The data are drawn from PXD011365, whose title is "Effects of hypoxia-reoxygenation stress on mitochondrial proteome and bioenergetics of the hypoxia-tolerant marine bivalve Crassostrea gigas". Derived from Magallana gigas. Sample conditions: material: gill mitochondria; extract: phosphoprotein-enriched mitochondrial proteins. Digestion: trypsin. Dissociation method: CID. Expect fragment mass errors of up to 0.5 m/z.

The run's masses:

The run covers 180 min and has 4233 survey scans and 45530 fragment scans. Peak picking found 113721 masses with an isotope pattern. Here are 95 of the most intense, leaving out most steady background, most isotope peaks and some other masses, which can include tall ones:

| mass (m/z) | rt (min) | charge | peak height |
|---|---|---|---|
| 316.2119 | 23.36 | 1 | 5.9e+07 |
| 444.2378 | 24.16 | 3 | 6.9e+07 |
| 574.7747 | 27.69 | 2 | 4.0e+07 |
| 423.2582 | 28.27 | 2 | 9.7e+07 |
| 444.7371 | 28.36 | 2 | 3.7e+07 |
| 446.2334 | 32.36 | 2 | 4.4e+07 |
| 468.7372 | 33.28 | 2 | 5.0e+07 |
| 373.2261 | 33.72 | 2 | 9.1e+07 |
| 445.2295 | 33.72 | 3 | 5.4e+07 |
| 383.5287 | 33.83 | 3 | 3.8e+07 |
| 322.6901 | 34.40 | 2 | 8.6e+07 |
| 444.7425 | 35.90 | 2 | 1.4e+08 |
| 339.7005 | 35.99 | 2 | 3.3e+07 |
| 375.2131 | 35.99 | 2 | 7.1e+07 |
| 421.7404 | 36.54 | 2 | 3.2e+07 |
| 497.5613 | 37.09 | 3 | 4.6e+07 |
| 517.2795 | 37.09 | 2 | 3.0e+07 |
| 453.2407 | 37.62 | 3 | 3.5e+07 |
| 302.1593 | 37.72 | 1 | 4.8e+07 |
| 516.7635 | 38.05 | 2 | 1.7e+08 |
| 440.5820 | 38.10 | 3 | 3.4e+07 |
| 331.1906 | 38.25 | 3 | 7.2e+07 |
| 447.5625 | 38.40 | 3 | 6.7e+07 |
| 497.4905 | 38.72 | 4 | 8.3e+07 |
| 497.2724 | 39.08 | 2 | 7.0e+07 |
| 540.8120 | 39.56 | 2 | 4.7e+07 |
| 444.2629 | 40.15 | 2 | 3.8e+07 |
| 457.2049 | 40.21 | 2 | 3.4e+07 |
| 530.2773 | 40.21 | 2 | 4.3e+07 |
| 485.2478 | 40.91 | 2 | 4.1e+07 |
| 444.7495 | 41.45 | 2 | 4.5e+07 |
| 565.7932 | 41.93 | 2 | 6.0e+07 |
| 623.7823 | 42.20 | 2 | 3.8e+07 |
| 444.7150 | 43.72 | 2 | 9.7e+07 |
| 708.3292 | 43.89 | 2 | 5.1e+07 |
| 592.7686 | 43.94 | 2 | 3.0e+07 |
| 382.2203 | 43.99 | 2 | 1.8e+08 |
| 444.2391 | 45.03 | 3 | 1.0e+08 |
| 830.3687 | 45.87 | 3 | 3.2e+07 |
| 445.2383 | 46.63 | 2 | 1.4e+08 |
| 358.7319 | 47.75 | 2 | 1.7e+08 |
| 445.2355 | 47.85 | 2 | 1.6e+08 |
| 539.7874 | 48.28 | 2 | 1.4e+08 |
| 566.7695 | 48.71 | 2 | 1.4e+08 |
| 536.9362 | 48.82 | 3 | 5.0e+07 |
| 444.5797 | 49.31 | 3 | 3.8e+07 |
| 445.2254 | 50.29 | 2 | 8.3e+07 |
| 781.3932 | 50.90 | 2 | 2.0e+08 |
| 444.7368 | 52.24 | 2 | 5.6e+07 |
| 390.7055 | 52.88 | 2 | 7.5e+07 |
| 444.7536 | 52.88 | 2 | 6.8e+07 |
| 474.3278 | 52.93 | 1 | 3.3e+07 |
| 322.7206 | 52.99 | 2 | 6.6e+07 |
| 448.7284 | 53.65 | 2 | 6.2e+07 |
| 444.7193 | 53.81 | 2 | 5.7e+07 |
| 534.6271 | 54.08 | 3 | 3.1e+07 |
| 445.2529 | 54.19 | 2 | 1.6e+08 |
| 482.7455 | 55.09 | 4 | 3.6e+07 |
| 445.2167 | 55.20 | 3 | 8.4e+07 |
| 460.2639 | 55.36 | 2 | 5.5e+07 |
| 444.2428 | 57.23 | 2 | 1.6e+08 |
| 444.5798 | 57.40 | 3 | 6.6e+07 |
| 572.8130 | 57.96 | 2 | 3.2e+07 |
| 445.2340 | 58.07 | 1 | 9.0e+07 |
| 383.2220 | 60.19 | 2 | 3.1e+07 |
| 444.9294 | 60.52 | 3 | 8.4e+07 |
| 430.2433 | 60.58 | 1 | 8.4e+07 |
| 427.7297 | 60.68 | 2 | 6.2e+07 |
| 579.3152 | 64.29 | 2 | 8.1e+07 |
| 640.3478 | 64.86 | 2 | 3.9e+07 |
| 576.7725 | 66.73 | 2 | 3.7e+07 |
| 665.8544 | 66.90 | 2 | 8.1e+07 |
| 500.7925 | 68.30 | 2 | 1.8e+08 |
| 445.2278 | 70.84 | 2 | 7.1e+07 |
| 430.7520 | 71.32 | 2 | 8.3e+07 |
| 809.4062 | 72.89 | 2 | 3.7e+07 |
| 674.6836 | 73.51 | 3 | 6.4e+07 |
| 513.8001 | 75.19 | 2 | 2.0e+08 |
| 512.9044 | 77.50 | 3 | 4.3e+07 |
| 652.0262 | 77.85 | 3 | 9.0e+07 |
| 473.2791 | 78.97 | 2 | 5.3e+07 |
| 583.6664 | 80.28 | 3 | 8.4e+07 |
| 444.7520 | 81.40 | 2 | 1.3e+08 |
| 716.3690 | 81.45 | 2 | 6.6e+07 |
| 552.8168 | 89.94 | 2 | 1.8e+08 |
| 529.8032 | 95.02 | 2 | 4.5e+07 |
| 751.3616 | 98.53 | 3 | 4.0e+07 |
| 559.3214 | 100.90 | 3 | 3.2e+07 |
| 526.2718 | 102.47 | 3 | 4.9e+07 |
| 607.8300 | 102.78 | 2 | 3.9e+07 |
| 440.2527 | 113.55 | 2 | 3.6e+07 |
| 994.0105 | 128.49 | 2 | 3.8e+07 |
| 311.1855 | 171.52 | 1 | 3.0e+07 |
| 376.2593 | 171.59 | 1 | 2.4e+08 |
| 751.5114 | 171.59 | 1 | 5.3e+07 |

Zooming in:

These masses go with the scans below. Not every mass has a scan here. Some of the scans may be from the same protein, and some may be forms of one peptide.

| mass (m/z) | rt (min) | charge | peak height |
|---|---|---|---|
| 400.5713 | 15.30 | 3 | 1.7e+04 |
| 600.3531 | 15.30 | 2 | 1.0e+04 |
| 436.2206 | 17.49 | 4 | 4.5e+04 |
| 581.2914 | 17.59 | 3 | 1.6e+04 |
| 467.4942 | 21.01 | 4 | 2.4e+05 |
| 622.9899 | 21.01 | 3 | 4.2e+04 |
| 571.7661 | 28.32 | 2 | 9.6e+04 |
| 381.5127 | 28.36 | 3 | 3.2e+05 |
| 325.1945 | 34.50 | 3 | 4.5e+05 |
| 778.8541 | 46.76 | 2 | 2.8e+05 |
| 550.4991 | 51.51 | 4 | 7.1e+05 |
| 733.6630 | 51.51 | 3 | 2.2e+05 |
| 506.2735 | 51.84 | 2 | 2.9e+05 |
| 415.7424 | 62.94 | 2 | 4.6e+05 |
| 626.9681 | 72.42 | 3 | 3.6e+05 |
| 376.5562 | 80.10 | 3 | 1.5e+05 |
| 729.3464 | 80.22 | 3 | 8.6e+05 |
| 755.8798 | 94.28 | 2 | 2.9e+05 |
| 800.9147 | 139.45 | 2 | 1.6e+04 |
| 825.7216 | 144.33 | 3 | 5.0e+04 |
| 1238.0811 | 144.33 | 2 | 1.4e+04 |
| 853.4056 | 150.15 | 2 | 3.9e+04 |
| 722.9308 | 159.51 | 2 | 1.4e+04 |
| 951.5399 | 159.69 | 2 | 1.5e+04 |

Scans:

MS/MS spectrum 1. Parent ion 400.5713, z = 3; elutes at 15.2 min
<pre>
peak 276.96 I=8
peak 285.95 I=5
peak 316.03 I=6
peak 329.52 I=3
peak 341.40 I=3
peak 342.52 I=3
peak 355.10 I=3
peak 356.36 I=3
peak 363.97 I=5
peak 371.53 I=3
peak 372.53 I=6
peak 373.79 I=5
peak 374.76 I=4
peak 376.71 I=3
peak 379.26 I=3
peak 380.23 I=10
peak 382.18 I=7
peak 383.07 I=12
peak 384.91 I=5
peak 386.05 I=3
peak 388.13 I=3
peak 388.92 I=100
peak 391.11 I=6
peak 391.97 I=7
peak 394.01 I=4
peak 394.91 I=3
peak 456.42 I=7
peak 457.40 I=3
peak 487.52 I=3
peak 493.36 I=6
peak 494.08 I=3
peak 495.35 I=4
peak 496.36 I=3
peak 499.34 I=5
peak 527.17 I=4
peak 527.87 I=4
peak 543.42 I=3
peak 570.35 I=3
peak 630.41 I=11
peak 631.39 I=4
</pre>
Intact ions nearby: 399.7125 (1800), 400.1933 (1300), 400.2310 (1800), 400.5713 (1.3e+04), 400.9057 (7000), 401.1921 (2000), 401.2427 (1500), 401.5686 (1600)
Peak labels:
mz,ion
456.42,y4
543.42,y5 +S
630.41,y6 +S
499.34,b5
570.35,b6 +A
380.23,b4-H2O
276.96,b6-H2O^2+
631.39,y6 iso1
Top candidate: KPATTASSPLVK (confidence 95%)

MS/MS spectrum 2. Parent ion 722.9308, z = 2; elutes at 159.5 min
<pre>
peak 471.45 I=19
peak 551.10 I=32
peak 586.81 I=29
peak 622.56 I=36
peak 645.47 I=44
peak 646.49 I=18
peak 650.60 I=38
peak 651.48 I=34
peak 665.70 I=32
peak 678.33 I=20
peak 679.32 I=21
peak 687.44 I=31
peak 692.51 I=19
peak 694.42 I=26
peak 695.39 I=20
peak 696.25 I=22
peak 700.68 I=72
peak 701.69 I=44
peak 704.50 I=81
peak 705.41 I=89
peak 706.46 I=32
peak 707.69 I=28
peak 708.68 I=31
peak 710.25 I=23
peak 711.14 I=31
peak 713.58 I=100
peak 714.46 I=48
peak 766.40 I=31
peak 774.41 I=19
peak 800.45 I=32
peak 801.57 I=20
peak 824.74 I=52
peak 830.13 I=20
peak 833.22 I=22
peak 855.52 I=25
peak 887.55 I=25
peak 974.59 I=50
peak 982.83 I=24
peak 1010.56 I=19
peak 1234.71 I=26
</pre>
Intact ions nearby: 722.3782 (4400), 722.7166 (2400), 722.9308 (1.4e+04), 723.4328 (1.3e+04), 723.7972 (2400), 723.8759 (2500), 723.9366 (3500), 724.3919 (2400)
Peak labels:
mz,ion
645.47,y5
887.55,y7 +EI
974.59,y8 +S
1234.71,y10 +FL
471.45,b4
687.44,b6 +SE
800.45,b7 +I
1010.56,b9 +PL
646.49,y5 iso1
801.57,b7 iso1
Top candidate: PIFLSEIPLLFR (confidence 99%)

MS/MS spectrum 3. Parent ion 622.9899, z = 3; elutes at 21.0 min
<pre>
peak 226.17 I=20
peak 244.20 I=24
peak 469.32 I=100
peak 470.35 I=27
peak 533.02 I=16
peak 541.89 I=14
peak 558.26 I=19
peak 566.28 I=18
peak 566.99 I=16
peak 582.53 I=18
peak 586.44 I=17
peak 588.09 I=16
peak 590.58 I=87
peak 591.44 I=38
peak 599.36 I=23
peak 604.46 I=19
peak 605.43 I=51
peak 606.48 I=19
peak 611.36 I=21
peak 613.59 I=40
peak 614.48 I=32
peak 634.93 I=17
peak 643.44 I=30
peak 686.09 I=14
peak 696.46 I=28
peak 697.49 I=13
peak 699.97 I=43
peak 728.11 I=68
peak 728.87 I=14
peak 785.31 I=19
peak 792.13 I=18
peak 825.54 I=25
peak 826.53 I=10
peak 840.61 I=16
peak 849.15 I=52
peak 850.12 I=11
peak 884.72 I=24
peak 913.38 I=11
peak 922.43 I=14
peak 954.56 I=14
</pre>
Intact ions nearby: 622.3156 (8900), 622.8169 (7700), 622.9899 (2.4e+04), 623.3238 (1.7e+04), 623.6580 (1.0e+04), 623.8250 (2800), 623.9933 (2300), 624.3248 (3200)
Peak labels:
mz,ion
244.20,y2 +PK
469.32,y4 +PK
825.54,y7 +E[+14.0157]NV
954.56,y8 +E
541.89,y9^2+ +Q
634.93,y11^2+ +GE
728.11,y13^2+ +GE
792.13,y14^2+ +K
849.15,y15^2+ +N
884.72,y16^2+ +A
599.36,b6
785.31,b8 +GE
913.38,b9 +Q
226.17,y2-H2O
533.02,y9-H2O^2+
826.53,y7 iso1
Top candidate: VANKGEGEQEE[+14.0157]NVPKPK (confidence 40%); or VANKGEGEQE[+14.0157]ENVPKPK (confidence 5%); or VANKGEGEQEENVPK[+14.0157]PK (confidence 5%)
The fragments leave the site open.

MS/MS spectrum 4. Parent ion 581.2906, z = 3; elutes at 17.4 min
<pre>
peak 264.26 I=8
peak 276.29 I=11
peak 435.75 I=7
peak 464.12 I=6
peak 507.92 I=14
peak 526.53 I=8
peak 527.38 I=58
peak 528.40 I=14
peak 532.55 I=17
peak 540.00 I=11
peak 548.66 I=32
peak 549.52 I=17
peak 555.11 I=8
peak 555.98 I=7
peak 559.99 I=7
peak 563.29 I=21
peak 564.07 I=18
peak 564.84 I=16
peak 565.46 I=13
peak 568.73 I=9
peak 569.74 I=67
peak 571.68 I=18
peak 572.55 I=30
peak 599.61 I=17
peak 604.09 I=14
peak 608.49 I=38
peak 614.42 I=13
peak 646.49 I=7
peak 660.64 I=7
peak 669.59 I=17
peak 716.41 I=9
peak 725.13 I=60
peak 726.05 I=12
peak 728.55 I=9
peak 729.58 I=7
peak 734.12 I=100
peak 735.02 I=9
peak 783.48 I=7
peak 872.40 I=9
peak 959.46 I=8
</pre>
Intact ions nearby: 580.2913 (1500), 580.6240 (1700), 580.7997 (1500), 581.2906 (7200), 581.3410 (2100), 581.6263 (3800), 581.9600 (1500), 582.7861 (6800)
Peak labels:
mz,ion
527.38,y5
264.26,y5^2+
614.42,y6 +S
728.55,y7 +N
872.40,y9 +GS
959.46,y10 +S
548.66,y11^2+ +H
669.59,y13^2+ +IQ
734.12,y14^2+ +E
532.55,y15^3+ +K
276.29,b2 +FK
646.49,b5 +EIQ
783.48,b6 +H
435.75,b7^2+ +S
507.92,b9^2+ +GS
608.49,b11^2+ +NS
540.00,y11-H2O^2+
604.09,y12-H2O^2+
660.64,y13-H2O^2+
725.13,y14-H2O^2+
599.61,b11-H2O^2+
528.40,y5 iso1
Top candidate: FKEIQHSGSNSPASPR (confidence 99%)

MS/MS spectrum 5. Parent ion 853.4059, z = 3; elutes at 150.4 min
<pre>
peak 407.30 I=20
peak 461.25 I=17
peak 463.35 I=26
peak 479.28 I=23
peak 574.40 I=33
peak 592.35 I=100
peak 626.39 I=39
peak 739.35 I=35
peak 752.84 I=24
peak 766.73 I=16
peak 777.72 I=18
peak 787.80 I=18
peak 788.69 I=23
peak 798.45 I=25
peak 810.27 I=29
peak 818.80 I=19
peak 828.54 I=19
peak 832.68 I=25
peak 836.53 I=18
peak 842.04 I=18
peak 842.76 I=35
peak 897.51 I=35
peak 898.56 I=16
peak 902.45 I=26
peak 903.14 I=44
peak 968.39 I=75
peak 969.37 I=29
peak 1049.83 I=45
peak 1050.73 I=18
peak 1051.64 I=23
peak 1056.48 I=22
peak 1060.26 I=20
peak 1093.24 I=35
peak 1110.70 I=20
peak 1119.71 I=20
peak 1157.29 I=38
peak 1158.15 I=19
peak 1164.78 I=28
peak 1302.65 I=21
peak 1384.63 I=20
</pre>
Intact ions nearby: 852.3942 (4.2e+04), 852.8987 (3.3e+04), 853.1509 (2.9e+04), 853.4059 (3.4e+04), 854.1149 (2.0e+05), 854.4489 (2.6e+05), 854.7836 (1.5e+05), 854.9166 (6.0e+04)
Peak labels: no ion series assigned
Top candidate: no confident match

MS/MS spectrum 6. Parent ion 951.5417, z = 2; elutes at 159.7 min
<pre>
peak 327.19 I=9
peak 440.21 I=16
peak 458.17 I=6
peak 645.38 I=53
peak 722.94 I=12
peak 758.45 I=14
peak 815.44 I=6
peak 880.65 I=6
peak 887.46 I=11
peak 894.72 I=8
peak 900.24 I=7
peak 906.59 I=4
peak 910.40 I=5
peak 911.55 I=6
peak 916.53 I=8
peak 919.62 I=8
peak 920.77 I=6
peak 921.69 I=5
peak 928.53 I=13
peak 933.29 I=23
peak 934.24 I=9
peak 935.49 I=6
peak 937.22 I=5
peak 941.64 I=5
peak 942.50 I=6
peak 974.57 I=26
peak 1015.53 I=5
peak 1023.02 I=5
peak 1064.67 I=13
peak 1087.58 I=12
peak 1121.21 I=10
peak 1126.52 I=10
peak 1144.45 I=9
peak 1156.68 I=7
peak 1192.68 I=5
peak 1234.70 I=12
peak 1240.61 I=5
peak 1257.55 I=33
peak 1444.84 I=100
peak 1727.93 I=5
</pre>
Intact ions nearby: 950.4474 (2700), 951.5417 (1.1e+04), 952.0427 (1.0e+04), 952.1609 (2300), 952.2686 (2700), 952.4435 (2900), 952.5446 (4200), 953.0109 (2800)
Relative to scan 2, this peptide measures about 457.22 Da heavier. Shared peaks include scan 2's y5, y7, y8 and y10. Moved by the same mass: that scan's b4 to 928.53 (b8 here), b6 to 1144.45 (b10 here), b7 to 1257.55 (b11 here).
Peak labels:
mz,ion
645.38,y5
758.45,y6 +I
887.46,y7 +E
974.57,y8 +S
1087.58,y9 +L
1234.70,y10 +F
1444.84,y12 +PI
722.94,y12^2+
458.17,b4
815.44,b7 +PIF
928.53,b8 +L
1015.53,b9 +S
1144.45,b10 +E
1257.55,b11 +I
1727.93,b15
327.19,b3-H2O
440.21,b4-H2O
910.40,b8-H2O
1126.52,b10-H2O
1240.61,b11-NH3
942.50,p-H2O^2+
Top candidate: [+57.0215]-ADTIPIFLSEIPLLFR (confidence 65%)

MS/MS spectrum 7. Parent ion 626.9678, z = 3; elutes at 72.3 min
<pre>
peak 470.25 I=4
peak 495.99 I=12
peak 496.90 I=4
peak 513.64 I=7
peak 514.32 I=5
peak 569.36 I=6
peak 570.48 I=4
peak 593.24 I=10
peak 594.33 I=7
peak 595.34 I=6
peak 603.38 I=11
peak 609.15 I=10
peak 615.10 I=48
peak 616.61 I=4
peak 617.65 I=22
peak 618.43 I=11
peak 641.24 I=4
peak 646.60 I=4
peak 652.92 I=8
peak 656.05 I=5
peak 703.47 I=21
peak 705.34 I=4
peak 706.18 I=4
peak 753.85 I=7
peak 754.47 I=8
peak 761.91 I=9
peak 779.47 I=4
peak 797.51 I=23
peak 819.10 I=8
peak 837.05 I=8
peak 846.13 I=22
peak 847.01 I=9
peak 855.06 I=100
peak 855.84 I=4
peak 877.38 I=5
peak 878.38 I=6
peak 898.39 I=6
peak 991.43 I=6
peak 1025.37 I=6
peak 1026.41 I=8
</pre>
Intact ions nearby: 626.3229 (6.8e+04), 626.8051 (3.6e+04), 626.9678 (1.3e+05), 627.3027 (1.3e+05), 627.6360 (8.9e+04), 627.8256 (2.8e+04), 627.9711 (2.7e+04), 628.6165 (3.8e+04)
Peak labels:
mz,ion
470.25,y3 +YC[+57.0215]K
569.36,y4 +V
603.38,y10^2+
652.92,y11^2+ +V
703.47,y12^2+ +T
753.85,y13^2+ +T
797.51,y14^2+ +S
855.06,y15^2+ +D
656.05,b13^2+
705.34,b14^2+ +V
846.13,y15-H2O^2+
Top candidate: GLDSTTVAEHEGLVYC[+57.0215]K (confidence 99%)

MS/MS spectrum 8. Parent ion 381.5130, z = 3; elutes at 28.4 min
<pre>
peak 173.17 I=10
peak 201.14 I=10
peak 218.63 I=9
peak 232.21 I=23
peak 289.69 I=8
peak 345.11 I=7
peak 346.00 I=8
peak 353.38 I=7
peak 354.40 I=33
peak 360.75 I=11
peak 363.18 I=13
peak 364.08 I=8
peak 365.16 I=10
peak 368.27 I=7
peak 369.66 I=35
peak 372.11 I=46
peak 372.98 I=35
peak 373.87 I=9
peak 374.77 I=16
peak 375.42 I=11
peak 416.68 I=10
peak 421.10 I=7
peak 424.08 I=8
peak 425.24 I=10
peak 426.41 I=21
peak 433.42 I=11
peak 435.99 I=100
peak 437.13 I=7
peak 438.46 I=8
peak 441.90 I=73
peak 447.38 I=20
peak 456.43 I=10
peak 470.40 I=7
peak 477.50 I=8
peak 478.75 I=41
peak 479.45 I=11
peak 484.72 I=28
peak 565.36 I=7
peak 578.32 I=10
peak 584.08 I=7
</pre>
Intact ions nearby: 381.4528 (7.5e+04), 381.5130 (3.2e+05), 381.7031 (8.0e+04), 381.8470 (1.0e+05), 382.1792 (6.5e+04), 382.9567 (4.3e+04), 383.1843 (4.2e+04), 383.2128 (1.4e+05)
Peak labels:
mz,ion
232.21,y2 +GR
435.99,y4 +GF
565.36,y5 +E
479.45,y8^2+ +NYD
578.32,b5
289.69,b5^2+
354.40,b6^2+ +E
456.43,b8^2+ +GF
484.72,b9^2+ +G
470.40,y8-H2O^2+
447.38,b8-H2O^2+
437.13,y4 iso1
Top candidate: KGNYDEGFGR (confidence 95%)

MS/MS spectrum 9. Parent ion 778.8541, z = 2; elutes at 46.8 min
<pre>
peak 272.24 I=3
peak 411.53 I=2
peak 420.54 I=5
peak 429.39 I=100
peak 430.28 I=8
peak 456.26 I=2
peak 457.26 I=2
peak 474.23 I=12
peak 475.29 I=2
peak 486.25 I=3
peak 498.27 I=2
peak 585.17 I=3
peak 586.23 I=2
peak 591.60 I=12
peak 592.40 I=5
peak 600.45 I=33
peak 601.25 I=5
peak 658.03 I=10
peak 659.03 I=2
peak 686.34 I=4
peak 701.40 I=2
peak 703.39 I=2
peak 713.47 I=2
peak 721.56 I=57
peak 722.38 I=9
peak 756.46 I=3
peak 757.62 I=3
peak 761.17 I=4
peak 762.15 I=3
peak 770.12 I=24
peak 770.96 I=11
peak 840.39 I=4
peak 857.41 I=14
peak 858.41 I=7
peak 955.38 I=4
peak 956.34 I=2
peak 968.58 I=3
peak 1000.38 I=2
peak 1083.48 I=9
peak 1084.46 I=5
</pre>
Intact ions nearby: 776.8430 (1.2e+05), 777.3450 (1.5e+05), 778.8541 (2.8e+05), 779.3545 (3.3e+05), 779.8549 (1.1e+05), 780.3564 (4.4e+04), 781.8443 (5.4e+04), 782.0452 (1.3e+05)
Peak labels:
mz,ion
272.24,y2 +PR
703.39,y6
857.41,y8 +GP
429.39,y8^2+
600.45,y11^2+ +QVD
658.03,y12^2+ +D
486.25,b4
585.17,b5 +V
498.27,y4-NH3
686.34,y6-NH3
840.39,y8-NH3
955.38,y9-NH3
591.60,y11-H2O^2+
770.12,p-H2O^2+
858.41,y8 iso1
956.34,y9-NH3 iso1
Top candidate: [+42.0106]-AEDQVDGPGMSRPR (confidence 90%)

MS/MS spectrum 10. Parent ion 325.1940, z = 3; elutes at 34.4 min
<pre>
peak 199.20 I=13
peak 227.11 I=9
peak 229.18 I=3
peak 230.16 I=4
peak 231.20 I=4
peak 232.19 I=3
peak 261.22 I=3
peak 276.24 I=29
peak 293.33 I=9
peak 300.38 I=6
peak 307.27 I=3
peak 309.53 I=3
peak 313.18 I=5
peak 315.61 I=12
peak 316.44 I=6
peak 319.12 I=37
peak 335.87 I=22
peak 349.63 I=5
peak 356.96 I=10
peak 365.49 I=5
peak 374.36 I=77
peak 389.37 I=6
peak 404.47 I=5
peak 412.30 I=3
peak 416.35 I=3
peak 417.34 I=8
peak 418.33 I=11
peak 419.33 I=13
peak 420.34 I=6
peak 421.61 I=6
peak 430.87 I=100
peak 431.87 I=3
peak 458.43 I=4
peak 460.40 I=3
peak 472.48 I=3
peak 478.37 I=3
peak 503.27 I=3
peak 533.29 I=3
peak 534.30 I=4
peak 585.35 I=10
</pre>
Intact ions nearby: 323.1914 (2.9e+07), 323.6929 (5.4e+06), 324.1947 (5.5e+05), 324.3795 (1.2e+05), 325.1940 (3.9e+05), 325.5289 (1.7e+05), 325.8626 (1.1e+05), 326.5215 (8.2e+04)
Peak labels:
mz,ion
276.24,y2 +TR
389.37,y3 +L
374.36,y6^2+ +KDD
430.87,y7^2+ +L
585.35,b5
293.33,b5^2+
199.20,a2
319.12,p-H2O^3+
Top candidate: LLKDDLTR (confidence 95%)

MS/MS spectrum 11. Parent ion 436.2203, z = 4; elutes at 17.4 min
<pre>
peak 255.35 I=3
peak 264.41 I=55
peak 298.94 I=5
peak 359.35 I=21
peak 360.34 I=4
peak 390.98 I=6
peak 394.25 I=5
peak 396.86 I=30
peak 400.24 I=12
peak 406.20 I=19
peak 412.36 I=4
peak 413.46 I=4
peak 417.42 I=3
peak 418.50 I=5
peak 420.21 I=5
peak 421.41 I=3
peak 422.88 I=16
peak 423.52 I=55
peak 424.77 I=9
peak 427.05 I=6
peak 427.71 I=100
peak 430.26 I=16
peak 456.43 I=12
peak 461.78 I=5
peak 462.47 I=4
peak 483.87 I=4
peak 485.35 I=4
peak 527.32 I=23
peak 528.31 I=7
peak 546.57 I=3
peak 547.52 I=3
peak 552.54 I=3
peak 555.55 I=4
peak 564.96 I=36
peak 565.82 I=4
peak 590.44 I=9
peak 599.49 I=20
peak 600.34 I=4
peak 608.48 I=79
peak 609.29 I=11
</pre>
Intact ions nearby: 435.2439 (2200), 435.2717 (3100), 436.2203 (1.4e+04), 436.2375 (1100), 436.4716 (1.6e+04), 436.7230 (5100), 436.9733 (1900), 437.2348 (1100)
Same neutral mass as scan 4, at another charge and at about the same time. The peaks in common include that scan's b11^2+, y5 and y5^2+.
Peak labels:
mz,ion
359.35,y3 +SPR
430.26,y4 +A
527.32,y5 +P
264.41,y5^2+
564.96,b10^2+
608.48,b11^2+ +S
406.20,b11^3+
599.49,b11-H2O^2+
360.34,y3 iso1
528.31,y5 iso1
Top candidate: FKEIQHSGSNSPASPR (confidence 90%)

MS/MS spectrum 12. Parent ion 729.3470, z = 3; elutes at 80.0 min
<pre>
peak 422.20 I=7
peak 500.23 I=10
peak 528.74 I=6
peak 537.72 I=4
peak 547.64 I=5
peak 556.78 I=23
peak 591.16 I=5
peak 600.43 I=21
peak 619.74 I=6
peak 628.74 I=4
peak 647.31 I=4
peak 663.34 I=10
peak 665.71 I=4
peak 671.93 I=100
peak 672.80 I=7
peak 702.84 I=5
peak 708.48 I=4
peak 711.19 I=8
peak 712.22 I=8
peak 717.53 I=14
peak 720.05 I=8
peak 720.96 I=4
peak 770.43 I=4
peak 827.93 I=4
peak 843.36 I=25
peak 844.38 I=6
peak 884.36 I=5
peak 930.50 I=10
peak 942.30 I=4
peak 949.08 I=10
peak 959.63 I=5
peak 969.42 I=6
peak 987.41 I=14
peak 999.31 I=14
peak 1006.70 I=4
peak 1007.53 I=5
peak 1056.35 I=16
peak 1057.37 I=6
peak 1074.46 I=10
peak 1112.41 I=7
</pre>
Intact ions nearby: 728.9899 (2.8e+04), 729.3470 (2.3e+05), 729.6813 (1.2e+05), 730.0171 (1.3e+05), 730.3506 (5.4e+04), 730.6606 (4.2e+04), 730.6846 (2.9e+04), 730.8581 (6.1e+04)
Peak labels:
mz,ion
647.31,y5
843.36,y7 +PV
422.20,y7^2+
930.50,y8 +S
987.41,y9 +G
1074.46,y10 +S
537.72,y10^2+
942.30,b8
999.31,b9 +G
500.23,b9^2+
1112.41,b10 +I
556.78,b10^2+
600.43,b11^2+ +S
628.74,b12^2+ +G
671.93,b13^2+ +S
770.43,b15^2+ +PV
884.36,b17^2+ +DL
949.08,b18^2+ +E
969.42,y9-H2O
528.74,y10-H2O^2+
619.74,b12-H2O^2+
663.34,b13-H2O^2+
844.38,y7 iso1
Top candidate: HLYTSPNEGISGSPVDLEDR (confidence 99%)

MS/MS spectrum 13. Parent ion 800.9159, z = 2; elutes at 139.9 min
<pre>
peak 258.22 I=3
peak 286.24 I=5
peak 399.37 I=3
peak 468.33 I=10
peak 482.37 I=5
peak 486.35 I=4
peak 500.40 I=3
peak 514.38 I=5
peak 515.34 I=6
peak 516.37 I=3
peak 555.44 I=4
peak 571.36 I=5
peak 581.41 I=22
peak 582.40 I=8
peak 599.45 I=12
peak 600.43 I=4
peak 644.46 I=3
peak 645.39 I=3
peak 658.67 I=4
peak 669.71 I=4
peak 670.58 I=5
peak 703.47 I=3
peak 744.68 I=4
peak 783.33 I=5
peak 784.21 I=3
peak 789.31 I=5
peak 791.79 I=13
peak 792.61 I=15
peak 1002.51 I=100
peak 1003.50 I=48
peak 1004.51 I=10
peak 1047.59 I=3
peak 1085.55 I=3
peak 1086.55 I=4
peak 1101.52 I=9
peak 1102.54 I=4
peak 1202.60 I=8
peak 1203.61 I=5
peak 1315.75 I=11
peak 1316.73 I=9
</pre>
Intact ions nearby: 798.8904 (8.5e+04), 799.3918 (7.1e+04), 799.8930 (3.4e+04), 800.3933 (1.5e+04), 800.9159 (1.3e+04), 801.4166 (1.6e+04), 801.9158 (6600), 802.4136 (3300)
Peak labels:
mz,ion
703.47,y6
1002.51,y9 +PAM
1101.52,y10 +V
1202.60,y11 +T
1315.75,y12 +L
286.24,b2 +WV
399.37,b3 +L
500.40,b4 +T
599.45,b5 +V
482.37,b4-H2O
581.41,b5-H2O
258.22,a2
571.36,a5
791.79,p-H2O^2+
600.43,b5 iso1
1003.50,y9 iso1
1102.54,y10 iso1
1203.61,y11 iso1
1316.73,y12 iso1
Top candidate: WVLTVPAMWSDPAK (confidence 85%)

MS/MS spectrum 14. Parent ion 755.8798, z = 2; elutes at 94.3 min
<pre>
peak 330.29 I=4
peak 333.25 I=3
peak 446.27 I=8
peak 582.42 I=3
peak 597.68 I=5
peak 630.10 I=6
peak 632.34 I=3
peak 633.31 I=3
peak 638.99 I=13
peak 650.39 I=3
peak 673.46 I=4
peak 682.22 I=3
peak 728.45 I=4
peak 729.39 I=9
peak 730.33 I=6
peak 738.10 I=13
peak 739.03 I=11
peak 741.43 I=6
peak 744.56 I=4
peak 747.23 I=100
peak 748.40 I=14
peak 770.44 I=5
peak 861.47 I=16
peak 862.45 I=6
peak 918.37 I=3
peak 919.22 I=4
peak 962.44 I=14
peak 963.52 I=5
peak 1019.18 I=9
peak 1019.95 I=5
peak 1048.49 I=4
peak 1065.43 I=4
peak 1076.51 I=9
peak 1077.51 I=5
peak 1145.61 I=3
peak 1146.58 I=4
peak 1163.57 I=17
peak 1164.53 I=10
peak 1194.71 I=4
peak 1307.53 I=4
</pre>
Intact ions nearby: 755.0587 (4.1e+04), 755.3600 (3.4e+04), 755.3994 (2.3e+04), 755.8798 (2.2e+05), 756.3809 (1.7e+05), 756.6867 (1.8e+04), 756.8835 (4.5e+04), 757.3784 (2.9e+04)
Peak labels:
mz,ion
333.25,y3 +EGK
446.27,y4 +L
861.47,y8
962.44,y9 +T
1076.51,y10 +N
1163.57,y11 +S
582.42,y11^2+
638.99,y12^2+ +I
918.37,b9
1065.43,b10 +F
1307.53,b12 +LE
729.39,y7-H2O
1145.61,y11-H2O
1146.58,y11-NH3
330.29,b3-H2O
1048.49,b10-NH3
862.45,y8 iso1
963.52,y9 iso1
1077.51,y10 iso1
1164.53,y11 iso1
Top candidate: FSISNTNPGFLEGK (confidence 99%)

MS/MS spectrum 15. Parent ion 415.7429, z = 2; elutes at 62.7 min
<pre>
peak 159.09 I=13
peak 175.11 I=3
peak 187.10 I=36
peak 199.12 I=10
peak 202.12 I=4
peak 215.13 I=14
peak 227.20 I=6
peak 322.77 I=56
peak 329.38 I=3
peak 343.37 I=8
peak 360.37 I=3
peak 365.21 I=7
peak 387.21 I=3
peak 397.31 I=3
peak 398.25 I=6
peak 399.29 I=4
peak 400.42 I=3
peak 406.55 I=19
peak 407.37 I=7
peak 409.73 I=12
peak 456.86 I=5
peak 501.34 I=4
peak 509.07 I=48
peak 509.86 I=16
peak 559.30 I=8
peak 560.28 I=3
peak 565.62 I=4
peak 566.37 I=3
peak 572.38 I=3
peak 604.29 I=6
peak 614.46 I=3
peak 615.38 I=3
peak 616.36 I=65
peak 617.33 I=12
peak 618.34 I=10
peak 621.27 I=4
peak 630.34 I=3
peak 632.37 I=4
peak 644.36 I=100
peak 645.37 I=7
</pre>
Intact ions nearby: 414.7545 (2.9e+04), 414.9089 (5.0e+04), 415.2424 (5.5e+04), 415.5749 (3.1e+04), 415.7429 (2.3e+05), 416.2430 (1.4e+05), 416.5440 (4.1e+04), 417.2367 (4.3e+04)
Peak labels: no ion series assigned
Top candidate: not identified

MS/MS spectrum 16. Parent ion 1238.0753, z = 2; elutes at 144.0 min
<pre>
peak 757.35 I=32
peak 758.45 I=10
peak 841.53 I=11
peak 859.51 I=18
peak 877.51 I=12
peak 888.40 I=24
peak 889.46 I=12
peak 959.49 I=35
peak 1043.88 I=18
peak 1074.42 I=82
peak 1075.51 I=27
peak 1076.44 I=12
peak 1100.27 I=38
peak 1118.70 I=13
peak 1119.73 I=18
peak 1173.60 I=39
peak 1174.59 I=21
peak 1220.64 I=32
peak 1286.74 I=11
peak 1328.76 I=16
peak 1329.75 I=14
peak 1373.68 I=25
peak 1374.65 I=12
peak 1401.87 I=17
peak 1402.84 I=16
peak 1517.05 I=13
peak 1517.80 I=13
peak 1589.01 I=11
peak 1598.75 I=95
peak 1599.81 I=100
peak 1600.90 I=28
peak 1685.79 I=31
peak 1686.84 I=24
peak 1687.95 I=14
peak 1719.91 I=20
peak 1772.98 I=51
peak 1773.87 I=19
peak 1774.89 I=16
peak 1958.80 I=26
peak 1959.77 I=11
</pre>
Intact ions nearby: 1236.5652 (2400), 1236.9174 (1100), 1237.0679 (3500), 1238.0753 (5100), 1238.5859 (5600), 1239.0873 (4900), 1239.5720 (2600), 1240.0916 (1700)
Peak labels:
mz,ion
757.35,y6
888.40,y7 +M
959.49,y8 +A
1074.42,y9 +D
1173.60,y10 +V
1286.74,y11 +L
1373.68,y12 +S
1598.75,y14 +PQ
1685.79,y15 +S
1772.98,y16 +S
1100.27,y21^2+
877.51,b9
1401.87,b14
859.51,b9-H2O
758.45,y6 iso1
889.46,y7 iso1
1075.51,y9 iso1
1174.59,y10 iso1
1374.65,y12 iso1
1402.84,b14 iso1
1599.81,y14 iso1
1686.84,y15 iso1
1773.87,y16 iso1
Top candidate: IYIQGGASSPQSLVDAMC[+57.0215]SYAEK (confidence 99%)

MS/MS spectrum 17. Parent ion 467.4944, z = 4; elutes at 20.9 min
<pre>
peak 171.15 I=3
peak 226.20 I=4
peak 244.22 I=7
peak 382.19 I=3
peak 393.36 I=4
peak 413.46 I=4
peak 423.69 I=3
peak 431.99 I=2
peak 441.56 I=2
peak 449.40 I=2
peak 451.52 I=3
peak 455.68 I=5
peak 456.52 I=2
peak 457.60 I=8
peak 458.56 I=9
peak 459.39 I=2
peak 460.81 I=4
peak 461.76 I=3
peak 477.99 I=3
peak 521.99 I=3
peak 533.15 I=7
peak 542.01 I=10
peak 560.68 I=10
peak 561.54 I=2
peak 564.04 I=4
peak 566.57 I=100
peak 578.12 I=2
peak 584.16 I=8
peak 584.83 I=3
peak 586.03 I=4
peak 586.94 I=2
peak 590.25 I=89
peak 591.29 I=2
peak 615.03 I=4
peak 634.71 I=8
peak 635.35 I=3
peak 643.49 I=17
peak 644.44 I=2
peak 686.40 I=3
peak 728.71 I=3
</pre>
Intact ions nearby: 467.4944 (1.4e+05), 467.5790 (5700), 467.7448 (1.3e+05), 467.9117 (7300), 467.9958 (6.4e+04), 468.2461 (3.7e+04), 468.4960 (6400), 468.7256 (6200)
Peak labels:
mz,ion
244.22,y2 +PK
477.99,y8^2+
542.01,y9^2+ +Q
566.57,y15^3+
590.25,y16^3+ +A
171.15,b2 +VA
393.36,b8^2+
643.49,b12^2+
226.20,y2-H2O
560.68,y15-H2O^3+ or y15-NH3^3+
Top candidate: VANKGEGEQEENVPK[+14.0157]PK (confidence 45%); or VANKGEGEQEE[+14.0157]NVPKPK (confidence 25%); or VANKGEGEQE[+14.0157]ENVPKPK (confidence 15%)
The fragments leave the site open.

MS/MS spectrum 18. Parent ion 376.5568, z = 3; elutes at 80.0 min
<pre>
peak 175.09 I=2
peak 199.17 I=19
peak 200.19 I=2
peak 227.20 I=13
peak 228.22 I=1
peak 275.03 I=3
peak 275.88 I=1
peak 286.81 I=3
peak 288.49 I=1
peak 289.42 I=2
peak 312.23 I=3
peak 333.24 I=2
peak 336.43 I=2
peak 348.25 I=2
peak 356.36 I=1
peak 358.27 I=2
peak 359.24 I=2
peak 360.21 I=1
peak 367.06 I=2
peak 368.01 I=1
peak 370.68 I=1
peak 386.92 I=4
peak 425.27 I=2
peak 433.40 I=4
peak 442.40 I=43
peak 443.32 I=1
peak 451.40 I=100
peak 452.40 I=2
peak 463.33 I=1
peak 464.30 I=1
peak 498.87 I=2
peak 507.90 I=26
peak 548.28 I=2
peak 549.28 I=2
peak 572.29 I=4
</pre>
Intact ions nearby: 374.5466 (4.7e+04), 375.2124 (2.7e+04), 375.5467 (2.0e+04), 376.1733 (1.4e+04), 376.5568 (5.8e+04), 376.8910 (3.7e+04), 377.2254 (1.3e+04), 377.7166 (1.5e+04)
Peak labels:
mz,ion
175.09,y1 +R
312.23,y2 +H
425.27,y3 +I
572.29,y4 +F
286.81,y4^2+
386.92,y6^2+ +TV
451.40,y7^2+ +E
507.90,y8^2+ +L
227.20,b2 +LL
442.40,y7-H2O^2+
199.17,a2
Top candidate: LLETVFIHR (confidence 99%)

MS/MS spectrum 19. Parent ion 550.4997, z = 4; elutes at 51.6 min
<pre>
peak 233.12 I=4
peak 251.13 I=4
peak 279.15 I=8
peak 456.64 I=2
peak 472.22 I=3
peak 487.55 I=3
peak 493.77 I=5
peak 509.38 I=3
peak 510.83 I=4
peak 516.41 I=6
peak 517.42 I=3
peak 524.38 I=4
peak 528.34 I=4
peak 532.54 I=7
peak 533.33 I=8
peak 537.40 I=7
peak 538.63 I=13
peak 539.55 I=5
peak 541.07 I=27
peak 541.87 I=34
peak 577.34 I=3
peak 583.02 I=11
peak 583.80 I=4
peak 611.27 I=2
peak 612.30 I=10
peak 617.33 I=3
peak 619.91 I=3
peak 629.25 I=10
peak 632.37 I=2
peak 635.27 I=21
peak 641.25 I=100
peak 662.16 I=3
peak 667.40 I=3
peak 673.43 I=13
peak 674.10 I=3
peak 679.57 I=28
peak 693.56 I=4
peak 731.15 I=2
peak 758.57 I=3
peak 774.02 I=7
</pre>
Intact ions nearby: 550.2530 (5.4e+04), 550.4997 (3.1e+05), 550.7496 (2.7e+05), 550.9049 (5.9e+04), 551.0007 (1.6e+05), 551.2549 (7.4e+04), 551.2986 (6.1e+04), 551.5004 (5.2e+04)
Peak labels:
mz,ion
774.02,y13^2+
641.25,y17^3+
679.57,y18^3+ +D
279.15,b2 +YD
673.43,b12^2+
251.13,a2
583.02,b11-H2O^2+ or y15^3+
635.27,b6-H2O or y17-H2O^3+
Top candidate: YDSSSISSMHSYHSLQNQK (confidence 98%)

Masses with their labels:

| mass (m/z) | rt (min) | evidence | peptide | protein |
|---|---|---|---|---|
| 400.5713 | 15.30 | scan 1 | KPATTASSPLVK | Calcium-transporting ATPase (A0A8W8LZZ6) |
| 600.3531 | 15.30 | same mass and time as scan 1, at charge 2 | KPATTASSPLVK | Calcium-transporting ATPase (A0A8W8LZZ6) |
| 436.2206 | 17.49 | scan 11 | FKEIQHSGSNSPASPR | LIM domain and actin-binding protein 1 (K1QT91) |
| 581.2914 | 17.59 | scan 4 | FKEIQHSGSNSPASPR | LIM domain and actin-binding protein 1 (K1QT91) |
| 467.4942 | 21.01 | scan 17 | VANKGEGEQEENVPK[+14.0157]PK (site uncertain) | Calcium-transporting ATPase (A0A8W8LZZ6) |
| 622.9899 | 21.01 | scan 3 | VANKGEGEQEE[+14.0157]NVPKPK (only a guess) | Calcium-transporting ATPase (A0A8W8LZZ6), if the peptide is right |
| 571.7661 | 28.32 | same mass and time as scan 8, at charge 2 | KGNYDEGFGR | LIM domain and actin-binding protein 1 (K1QT91) |
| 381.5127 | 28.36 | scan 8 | KGNYDEGFGR | LIM domain and actin-binding protein 1 (K1QT91) |
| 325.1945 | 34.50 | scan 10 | LLKDDLTR | carbonic anhydrase (K1RCM3) |
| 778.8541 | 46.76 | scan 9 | [+42.0106]-AEDQVDGPGMSRPR | Calcium-transporting ATPase (A0A8W8LZZ6) |
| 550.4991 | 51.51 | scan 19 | YDSSSISSMHSYHSLQNQK | Calcium-transporting ATPase (A0A8W8LZZ6) |
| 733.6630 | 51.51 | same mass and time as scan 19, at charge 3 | YDSSSISSMHSYHSLQNQK | Calcium-transporting ATPase (A0A8W8LZZ6) |
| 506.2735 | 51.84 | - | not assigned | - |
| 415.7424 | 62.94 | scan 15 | not assigned | - |
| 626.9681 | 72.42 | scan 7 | GLDSTTVAEHEGLVYC[+57.0215]K | LIM zinc-binding domain-containing protein (A0A8W8NFU0) |
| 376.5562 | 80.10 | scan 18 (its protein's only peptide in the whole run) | LLETVFIHR | very-long-chain enoyl-CoA reductase (K1QQE6) (rests on one peptide) |
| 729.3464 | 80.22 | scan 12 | HLYTSPNEGISGSPVDLEDR | Calcium-transporting ATPase (A0A8W8LZZ6) |
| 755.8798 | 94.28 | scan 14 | FSISNTNPGFLEGK | DUF4097 domain-containing protein (A0A8W8M174) |
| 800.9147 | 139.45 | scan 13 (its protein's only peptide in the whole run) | WVLTVPAMWSDPAK | Heat shock 70 kDa protein 12B (A0A8W8KW17) (rests on one peptide) |
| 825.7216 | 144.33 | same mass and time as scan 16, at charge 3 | IYIQGGASSPQSLVDAMC[+57.0215]SYAEK | 4-hydroxybutyrate coenzyme A transferase (K1QUX6) |
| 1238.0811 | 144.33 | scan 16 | IYIQGGASSPQSLVDAMC[+57.0215]SYAEK | 4-hydroxybutyrate coenzyme A transferase (K1QUX6) |
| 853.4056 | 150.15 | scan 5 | not assigned | - |
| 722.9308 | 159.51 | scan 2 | PIFLSEIPLLFR | 4-hydroxybutyrate coenzyme A transferase (K1QUX6) |
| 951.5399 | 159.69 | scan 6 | [+57.0215]-ADTIPIFLSEIPLLFR (uncertain) | 4-hydroxybutyrate coenzyme A transferase (K1QUX6), if the peptide is right |

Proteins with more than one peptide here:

- Scans 1, 9, 12, 17 and 19: 5 peptides of Calcium-transporting ATPase (A0A8W8LZZ6, Magallana gigas). These scans cover residues 2-15, 54-73, 350-366, 1154-1172 and 1175-1186 of its 1198 residues. Scan 3 may belong here too.
- Scans 2 and 16: 2 peptides of 4-hydroxybutyrate coenzyme A transferase (CGI_10010890, K1QUX6, Magallana gigas). These scans cover residues 59-81 and 133-144 of its 479 residues. Scan 6 may belong here too.
- Scans 4, 8 and 11: 2 peptides of LIM domain and actin-binding protein 1 (CGI_10012729, K1QT91, Magallana gigas). These scans cover residues 983-998 and 1354-1363 of its 1387 residues.